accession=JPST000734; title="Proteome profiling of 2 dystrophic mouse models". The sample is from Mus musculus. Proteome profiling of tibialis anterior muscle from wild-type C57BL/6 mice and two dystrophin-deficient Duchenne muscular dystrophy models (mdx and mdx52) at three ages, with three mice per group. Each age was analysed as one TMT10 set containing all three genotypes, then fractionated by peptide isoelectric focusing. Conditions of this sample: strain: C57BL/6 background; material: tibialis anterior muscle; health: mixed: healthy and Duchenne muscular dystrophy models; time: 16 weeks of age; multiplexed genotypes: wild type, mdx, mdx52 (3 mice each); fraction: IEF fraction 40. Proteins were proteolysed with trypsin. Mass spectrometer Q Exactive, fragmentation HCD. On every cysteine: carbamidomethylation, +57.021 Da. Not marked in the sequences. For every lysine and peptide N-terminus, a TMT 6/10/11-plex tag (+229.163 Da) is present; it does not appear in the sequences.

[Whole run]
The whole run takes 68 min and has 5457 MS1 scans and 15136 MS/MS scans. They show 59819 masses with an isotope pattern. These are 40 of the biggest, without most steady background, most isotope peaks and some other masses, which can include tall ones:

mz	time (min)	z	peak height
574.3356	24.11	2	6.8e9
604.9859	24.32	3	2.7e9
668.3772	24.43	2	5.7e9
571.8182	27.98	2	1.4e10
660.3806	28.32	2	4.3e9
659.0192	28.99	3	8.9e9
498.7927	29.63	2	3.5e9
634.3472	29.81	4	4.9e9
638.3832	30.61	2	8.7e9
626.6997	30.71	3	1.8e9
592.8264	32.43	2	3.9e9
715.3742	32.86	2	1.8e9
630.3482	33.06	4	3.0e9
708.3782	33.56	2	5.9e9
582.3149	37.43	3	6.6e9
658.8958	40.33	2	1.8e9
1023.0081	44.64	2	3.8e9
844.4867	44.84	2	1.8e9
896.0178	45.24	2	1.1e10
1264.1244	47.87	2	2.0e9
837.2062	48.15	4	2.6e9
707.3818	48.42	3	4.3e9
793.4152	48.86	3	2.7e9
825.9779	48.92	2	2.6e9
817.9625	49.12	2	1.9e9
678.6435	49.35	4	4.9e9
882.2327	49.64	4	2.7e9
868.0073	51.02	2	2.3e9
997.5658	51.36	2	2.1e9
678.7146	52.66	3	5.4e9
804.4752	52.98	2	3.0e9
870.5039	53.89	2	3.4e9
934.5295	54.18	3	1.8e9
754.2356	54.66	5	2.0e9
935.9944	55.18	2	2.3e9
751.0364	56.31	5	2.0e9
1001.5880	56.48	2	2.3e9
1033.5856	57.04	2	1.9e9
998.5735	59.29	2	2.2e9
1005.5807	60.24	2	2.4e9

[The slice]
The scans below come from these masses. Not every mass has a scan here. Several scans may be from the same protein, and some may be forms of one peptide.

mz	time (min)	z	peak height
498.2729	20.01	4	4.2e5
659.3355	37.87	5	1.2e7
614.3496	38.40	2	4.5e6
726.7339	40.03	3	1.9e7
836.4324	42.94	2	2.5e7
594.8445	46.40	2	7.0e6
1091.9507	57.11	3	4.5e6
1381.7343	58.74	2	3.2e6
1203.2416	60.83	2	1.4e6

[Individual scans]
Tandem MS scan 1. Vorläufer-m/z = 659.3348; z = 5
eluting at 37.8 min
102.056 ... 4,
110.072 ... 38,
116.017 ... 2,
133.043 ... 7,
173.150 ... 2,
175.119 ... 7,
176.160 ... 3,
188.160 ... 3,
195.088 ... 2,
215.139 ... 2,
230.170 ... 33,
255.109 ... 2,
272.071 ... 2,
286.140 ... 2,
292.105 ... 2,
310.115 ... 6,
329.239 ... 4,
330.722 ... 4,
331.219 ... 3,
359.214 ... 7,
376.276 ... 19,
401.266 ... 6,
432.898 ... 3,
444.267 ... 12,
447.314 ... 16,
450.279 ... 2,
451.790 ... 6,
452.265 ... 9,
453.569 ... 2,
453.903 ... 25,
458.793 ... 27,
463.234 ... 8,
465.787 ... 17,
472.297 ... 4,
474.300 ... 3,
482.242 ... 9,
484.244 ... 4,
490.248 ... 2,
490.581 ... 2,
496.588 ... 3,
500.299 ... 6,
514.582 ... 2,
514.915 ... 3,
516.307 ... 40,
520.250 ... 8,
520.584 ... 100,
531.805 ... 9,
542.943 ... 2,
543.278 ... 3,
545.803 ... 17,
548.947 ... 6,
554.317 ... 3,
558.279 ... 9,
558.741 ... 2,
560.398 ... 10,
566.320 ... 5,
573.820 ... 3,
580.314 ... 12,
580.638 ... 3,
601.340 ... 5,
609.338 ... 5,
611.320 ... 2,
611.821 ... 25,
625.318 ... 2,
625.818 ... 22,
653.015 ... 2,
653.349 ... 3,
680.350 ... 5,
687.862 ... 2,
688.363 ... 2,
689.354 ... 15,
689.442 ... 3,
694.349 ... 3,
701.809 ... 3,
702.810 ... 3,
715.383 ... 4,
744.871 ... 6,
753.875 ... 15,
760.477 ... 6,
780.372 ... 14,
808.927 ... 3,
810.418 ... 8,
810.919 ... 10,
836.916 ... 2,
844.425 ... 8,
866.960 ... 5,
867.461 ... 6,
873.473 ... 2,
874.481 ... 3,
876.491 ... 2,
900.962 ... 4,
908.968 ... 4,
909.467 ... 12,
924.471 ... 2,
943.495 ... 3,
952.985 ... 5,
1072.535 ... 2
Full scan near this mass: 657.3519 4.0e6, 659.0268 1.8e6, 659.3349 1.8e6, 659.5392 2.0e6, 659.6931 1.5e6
Ions assigned: nothing assigned
Leading candidate: no confident match
Part of the spectrum fits: ELENEVENEQKR/3 at m/z 659.02, with y1 175.12, b2 472.30, b3 601.34, b4 715.38, b5 844.43, b6 943.50, b7 1072.54

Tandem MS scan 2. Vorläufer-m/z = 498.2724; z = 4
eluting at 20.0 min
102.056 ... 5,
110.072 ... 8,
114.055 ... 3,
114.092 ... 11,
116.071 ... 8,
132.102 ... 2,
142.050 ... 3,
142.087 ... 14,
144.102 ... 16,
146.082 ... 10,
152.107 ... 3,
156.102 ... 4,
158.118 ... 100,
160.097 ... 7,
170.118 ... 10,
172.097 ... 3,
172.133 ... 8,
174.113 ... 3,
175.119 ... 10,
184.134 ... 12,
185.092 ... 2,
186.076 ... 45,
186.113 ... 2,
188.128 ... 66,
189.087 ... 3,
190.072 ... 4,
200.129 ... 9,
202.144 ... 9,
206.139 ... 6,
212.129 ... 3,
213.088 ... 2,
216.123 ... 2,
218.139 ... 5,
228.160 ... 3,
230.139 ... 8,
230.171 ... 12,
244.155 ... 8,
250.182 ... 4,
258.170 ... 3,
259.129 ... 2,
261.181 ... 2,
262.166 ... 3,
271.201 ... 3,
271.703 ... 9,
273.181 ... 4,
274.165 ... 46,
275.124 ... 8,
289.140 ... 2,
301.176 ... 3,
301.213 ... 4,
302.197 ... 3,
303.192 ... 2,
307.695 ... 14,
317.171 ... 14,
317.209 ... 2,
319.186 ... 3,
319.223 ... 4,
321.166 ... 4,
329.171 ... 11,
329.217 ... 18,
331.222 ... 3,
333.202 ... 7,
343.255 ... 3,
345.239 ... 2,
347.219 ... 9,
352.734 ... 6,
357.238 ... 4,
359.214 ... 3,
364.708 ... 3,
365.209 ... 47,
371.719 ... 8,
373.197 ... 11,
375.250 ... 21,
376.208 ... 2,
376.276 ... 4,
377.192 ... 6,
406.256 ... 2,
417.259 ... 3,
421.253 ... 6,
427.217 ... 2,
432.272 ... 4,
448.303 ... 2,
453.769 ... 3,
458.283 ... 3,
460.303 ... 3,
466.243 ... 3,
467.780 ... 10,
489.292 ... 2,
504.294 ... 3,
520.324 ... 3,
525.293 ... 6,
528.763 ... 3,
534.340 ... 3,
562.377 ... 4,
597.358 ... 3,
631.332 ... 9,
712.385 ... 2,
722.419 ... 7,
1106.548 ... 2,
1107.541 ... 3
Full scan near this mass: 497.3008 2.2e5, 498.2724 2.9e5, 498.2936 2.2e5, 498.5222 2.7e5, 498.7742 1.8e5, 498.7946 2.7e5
Ions assigned:
102.06	imm. E
175.12	y1
230.17	tag ion
250.18	b2^2
307.70	b3^2
343.26	b1
352.73	y4^2
365.21	b4^2
417.26	y5^2
467.78	y6^2
525.29	y7^2
528.76	b7^2
597.36	b3-NH3
631.33	y9^2
712.39	b4-NH3
Leading candidate: IRDDPDDTEATKR (highly likely, 90%)

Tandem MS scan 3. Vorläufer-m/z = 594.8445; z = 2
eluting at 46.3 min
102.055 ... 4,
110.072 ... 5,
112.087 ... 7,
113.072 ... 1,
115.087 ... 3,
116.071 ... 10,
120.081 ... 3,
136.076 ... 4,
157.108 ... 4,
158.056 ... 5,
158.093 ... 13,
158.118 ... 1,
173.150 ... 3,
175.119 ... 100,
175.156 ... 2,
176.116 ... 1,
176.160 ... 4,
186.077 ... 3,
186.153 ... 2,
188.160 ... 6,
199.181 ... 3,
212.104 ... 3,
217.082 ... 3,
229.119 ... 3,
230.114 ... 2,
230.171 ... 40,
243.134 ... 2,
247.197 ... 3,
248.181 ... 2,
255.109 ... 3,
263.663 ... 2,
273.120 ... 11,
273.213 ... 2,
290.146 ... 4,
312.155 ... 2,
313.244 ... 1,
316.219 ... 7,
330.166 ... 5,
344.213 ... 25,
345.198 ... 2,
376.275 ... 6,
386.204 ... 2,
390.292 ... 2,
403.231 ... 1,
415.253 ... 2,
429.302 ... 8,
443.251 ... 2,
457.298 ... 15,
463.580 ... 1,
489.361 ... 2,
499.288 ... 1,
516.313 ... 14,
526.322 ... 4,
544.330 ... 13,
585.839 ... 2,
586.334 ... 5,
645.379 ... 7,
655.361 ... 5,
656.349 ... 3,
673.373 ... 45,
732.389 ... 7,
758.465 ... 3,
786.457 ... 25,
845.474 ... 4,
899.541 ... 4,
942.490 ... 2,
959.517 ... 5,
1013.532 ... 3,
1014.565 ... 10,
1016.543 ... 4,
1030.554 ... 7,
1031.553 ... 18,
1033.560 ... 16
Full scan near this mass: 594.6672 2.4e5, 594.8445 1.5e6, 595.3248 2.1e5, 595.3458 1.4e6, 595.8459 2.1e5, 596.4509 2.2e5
Ions assigned:
102.06	imm. E
112.09	imm. R-NH3
157.11	y1-H2O
158.09	y1-NH3
175.12	y1
217.08	SE internal
229.12	ID internal
230.17	tag ion
243.13	EL internal
273.12	y2-NH3
290.15	y2
312.16	LSE-H2O internal
316.22	a1
330.17	LSE internal
344.21	b1
386.20	y3-NH3
403.23	y3
429.30	a2
443.25	LSEL internal
457.30	b2
499.29	y4-NH3
516.31	y4
526.32	b3-H2O
544.33	b3
585.84	precursor-H2O^2
586.33	precursor-NH3^2
645.38	a4
655.36	b4-H2O
656.35	b4-NH3
673.37	b4
732.39	y6
758.47	a5
786.46	b5
845.47	y7
899.54	b6
1014.57	b7
Leading candidate: NLSELIDR (almost certain, 99%)

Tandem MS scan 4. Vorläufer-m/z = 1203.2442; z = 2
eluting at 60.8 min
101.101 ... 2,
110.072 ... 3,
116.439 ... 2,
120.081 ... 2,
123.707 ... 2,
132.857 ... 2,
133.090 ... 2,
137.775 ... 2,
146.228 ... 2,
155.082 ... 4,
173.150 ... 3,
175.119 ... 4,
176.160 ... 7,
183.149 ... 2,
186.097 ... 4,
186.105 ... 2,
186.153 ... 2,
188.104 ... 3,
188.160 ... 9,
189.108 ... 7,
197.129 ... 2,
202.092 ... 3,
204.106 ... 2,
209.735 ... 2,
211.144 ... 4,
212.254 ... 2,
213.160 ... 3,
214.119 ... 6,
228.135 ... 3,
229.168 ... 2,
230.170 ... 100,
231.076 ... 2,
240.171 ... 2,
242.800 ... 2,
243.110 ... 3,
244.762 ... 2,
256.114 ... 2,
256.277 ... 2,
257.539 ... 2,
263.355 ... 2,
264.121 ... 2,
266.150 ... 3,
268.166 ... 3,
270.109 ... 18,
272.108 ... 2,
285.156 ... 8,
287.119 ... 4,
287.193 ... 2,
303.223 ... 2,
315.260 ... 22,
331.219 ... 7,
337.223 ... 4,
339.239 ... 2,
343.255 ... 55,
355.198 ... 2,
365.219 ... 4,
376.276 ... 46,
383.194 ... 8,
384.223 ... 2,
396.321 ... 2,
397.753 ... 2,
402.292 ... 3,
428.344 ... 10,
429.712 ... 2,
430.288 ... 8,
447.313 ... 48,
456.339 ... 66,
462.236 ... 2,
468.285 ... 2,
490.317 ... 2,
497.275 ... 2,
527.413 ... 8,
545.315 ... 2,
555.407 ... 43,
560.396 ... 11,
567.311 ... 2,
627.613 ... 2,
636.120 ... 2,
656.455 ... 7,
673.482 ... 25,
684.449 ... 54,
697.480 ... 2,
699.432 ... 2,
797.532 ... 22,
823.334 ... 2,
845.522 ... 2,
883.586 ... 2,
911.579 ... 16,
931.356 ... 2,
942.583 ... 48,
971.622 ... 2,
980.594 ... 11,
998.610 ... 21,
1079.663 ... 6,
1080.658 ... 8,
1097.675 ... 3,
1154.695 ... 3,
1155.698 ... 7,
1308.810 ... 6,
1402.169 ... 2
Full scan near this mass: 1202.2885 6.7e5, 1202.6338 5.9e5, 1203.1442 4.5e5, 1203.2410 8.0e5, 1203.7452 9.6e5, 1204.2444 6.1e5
Ions assigned:
155.08	GP internal
183.15	PL-CO internal
197.13	VP internal
211.14	PL internal
213.16	LV internal
228.14	LN internal
230.17	tag ion
268.17	GPL internal
270.11	PGD internal
315.26	a1
343.26	b1
376.28	y1
383.19	PGDL internal
428.34	a2
430.29	y2-NH3
447.31	y2
456.34	b2
527.41	a3
555.41	b3
560.40	y3
567.31	PGDLIA internal
656.46	y4-NH3
673.48	y4
684.45	b4
797.53	b5
845.52	y6
883.59	a6
911.58	b6
942.58	y7
980.59	b7-H2O
998.61	b7
1079.66	b8-H2O
1080.66	b8-NH3
1097.68	b8
1154.70	b9
1308.81	y11
Leading candidate: LLVELNSVGPLVPGDLIAK (almost certain, 99%)

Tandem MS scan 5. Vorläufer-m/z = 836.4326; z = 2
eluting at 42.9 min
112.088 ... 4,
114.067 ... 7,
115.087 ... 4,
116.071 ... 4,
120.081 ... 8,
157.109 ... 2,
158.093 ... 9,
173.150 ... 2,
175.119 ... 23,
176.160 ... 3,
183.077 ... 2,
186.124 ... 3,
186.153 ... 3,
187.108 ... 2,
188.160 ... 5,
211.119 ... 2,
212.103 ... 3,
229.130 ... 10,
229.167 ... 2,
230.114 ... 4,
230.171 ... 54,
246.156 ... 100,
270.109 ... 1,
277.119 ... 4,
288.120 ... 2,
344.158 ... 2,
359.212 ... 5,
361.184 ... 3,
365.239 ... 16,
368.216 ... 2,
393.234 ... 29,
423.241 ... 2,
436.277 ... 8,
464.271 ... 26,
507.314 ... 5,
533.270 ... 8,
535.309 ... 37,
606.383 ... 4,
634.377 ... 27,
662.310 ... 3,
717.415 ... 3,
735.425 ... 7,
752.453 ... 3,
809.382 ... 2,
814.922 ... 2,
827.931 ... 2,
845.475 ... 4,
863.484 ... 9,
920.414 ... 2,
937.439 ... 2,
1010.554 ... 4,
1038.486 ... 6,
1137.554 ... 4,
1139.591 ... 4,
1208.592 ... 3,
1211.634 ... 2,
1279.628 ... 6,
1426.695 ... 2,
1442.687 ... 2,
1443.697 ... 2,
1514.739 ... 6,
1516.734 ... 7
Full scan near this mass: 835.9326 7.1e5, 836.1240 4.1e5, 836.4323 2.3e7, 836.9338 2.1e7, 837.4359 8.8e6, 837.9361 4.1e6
Ions assigned:
112.09	imm. R-NH3
120.08	imm. F
157.11	y1-H2O
158.09	y1-NH3
175.12	y1
212.10	TQ-H2O internal
229.13	y2-NH3
230.11	TQ internal
230.17	tag ion
246.16	y2
270.11	ATD-H2O internal
277.12	FE internal
288.12	ATD internal
344.16	y3-NH3
361.18	y3
365.24	a1
393.23	b1
436.28	a2
464.27	b2
507.31	a3
533.27	y5
535.31	b3
606.38	a4
634.38	b4
662.31	y6
717.42	b5-H2O
735.43	b5
809.38	y7
845.48	b6-H2O
863.48	b6
920.41	y8-NH3
937.44	y8
1010.55	b7
1038.49	y9
1137.55	y10
1139.59	b8
1208.59	y11
1279.63	y12
1426.70	b11
Leading candidate: YAAVTQFEATDAR (almost certain, 99%)

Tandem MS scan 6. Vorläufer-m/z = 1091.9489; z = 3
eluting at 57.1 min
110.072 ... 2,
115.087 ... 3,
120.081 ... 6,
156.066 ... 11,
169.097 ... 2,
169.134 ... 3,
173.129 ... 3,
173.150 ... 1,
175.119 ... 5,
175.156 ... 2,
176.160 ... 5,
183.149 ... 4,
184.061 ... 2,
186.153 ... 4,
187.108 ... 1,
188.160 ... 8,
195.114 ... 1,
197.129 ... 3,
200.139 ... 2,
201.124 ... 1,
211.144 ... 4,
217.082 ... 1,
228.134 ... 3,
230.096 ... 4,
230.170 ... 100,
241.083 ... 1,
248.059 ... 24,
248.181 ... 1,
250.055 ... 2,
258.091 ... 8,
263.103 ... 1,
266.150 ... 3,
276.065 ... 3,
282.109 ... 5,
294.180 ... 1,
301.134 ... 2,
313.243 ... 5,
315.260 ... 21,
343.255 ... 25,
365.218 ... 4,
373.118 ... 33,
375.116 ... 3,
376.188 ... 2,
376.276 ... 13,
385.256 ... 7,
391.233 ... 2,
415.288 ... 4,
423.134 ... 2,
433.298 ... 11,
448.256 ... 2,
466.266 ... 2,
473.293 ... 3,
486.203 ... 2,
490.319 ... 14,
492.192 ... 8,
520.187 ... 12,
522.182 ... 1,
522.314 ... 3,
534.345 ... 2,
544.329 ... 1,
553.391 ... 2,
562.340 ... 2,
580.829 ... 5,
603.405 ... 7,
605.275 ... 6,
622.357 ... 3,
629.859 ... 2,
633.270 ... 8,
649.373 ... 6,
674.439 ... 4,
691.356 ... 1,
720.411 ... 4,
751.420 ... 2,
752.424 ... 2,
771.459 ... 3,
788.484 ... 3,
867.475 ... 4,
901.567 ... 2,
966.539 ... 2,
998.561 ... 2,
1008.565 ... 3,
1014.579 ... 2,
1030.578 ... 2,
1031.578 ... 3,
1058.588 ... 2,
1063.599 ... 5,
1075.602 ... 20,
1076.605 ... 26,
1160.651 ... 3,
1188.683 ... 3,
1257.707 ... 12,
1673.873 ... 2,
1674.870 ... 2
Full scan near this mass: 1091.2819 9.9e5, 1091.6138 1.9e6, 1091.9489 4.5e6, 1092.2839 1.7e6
Ions assigned:
120.08	imm. F
230.17	tag ion
294.18	PPV internal
315.26	a1
343.26	b1
376.28	y1
391.23	PPPV internal
415.29	y2-H2O
433.30	y2
544.33	y3-H2O
553.39	b3
562.34	y3
580.83	y9^2
649.37	y4
720.41	y5
867.48	y6
966.54	y7
1014.58	y15^2
1030.58	b7
1031.58	b7 iso1
1063.60	y8
1160.65	y9
1257.71	y10
Leading candidate: IPLFNTDVDNLEGKPPPVFASEGK with an M+2 precursor (almost certain, 98%)

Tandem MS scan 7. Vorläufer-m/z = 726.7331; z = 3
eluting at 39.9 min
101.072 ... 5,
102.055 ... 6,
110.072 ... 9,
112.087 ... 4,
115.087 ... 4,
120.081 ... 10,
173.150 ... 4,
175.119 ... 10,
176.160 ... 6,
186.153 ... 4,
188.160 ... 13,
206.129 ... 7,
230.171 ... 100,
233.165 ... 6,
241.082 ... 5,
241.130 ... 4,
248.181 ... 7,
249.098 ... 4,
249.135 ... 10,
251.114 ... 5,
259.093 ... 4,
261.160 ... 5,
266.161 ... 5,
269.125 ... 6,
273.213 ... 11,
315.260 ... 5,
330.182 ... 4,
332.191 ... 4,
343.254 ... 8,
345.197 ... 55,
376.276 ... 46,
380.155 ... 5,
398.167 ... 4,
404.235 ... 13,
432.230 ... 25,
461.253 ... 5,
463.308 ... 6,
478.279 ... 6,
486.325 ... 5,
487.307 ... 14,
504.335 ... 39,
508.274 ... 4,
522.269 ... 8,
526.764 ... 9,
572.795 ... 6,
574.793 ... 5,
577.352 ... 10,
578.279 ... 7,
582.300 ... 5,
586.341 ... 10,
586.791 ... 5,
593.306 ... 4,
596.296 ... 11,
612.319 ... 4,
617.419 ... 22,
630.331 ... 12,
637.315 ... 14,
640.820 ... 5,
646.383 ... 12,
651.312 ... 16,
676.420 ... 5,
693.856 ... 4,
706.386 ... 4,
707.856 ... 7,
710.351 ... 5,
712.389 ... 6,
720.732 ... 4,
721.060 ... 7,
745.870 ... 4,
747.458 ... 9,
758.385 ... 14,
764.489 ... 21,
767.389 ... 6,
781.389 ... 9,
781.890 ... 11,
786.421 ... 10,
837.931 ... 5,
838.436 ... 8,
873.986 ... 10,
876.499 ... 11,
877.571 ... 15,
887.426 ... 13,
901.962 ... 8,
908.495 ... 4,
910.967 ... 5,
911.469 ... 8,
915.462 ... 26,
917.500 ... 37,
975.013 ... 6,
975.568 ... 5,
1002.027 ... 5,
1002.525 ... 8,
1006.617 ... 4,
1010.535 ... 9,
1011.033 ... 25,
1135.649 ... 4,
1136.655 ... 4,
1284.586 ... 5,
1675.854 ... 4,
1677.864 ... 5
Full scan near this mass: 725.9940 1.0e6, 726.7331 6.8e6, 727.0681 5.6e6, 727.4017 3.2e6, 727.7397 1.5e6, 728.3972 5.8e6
Ions assigned:
101.07	imm. Q
102.06	imm. E
112.09	imm. R-NH3
120.08	imm. F
230.17	tag ion
233.17	LF-CO internal
241.08	EE-H2O internal
259.09	EE internal
261.16	LF internal
345.20	b1
376.28	y1
404.24	a2
432.23	b2
486.33	y2-H2O
487.31	y2-NH3
504.34	y2
522.27	b7^2
578.28	b8-NH3^2
586.79	b8^2
612.32	b4-H2O
617.42	y3
630.33	b4
646.38	y8^2
651.31	b9^2
707.86	b10^2
720.73	precursor-H2O^3
721.06	precursor-NH3^3
747.46	y4-NH3
758.39	b5
764.49	y4
781.39	b11^2
781.89	b11^2 iso1
837.93	b12^2
838.44	b12^2 iso1
873.99	y12^2
877.57	y5
887.43	b6
901.96	b13^2
908.50	y13-H2O^2
917.50	y13^2
1006.62	y6
1135.65	y7
1136.66	y7 iso1
1284.59	b9-NH3
Leading candidate: DSPTQEREELFIQK (almost certain, 99%)

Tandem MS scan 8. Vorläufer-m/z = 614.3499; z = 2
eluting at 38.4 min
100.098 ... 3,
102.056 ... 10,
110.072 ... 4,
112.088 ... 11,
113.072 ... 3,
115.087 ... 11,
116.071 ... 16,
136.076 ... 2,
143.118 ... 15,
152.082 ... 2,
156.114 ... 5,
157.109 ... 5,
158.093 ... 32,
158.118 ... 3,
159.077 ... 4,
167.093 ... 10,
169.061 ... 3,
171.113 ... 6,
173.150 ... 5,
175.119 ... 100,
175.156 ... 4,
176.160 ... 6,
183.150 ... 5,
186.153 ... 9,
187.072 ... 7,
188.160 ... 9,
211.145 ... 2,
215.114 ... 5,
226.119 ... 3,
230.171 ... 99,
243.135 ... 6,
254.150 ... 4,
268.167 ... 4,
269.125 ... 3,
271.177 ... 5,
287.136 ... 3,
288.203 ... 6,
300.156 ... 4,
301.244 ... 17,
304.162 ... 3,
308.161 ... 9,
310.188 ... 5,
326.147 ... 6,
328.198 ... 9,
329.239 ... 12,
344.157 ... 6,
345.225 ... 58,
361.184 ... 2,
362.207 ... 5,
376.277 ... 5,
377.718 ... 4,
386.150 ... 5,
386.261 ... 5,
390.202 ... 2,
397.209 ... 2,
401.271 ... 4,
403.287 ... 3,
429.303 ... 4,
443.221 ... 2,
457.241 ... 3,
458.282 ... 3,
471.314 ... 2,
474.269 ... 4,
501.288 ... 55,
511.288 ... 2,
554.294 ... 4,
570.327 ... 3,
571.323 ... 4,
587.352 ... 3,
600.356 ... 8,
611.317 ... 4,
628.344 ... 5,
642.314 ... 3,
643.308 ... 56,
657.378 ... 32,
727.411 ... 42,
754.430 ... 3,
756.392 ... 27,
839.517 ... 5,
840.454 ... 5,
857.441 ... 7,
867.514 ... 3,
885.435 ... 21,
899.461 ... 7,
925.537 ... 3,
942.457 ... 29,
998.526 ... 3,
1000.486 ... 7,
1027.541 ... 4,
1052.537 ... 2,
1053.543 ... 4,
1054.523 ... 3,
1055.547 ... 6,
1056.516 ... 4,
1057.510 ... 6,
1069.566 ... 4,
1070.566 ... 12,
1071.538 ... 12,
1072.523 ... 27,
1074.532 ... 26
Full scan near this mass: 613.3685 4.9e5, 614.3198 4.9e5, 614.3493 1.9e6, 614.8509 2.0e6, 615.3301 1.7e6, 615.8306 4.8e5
Ions assigned:
102.06	imm. E
112.09	imm. R-NH3
157.11	y1-H2O
158.09	y1-NH3
175.12	y1
230.17	tag ion
254.15	VGP internal
268.17	GPL internal
287.14	y2-NH3
300.16	LGE internal
301.24	a1
304.16	y2
329.24	b1
344.16	y3-NH3
361.18	y3
386.26	b2
397.21	PLGE internal
457.24	y4-NH3
474.27	y4
501.29	b3
554.29	y5-NH3
571.32	y5
600.36	b4
611.32	y6-NH3
628.34	y6
657.38	b5
727.41	y7
754.43	b6
839.52	a7
867.51	b7
899.46	y9
Leading candidate: VGDVGPLGER (almost certain, 99%)

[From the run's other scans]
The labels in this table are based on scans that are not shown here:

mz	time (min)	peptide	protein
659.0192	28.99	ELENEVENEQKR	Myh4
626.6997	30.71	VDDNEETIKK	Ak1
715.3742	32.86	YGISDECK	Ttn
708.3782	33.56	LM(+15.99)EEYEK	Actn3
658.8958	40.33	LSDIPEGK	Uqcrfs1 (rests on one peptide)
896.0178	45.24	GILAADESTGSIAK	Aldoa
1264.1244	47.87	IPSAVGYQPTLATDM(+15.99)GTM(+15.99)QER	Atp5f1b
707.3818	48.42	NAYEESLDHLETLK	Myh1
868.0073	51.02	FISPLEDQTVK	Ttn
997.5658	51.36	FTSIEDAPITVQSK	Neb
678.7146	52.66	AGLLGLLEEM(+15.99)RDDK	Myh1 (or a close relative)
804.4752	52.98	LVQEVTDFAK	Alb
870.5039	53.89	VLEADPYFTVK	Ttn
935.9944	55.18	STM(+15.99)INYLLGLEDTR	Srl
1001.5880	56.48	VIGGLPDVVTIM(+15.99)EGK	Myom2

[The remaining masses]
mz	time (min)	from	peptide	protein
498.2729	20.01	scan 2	IRDDPDDTEATKR	Smox
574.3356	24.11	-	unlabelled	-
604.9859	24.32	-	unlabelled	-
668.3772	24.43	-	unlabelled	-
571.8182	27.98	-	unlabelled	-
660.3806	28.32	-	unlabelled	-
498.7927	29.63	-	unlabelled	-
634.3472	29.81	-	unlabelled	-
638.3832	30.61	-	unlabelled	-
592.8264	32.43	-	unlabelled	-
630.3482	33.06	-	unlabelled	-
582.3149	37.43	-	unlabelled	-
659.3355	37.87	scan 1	unlabelled	-
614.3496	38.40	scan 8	VGDVGPLGER	Col5a3
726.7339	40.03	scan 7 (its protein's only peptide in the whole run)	DSPTQEREELFIQK	Ppp2r5d (rests on one peptide)
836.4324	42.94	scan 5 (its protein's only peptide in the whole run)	YAAVTQFEATDAR	Npepps (rests on one peptide)
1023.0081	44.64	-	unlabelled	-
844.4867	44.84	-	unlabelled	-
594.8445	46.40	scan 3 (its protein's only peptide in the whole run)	NLSELIDR	Vps53 (rests on one peptide)
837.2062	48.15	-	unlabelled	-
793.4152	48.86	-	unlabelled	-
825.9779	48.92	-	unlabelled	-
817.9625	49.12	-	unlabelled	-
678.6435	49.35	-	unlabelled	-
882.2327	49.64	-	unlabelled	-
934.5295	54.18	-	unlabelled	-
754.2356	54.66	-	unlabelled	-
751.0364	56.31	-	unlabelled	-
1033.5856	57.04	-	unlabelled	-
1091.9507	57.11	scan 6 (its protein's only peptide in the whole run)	IPLFNTDVDNLEGKPPPVFASEGK with an M+2 precursor	Pus7 (rests on one peptide)
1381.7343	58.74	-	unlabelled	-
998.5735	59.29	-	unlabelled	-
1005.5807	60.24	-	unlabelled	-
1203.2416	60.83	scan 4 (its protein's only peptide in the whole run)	LLVELNSVGPLVPGDLIAK	Pald1 (rests on one peptide)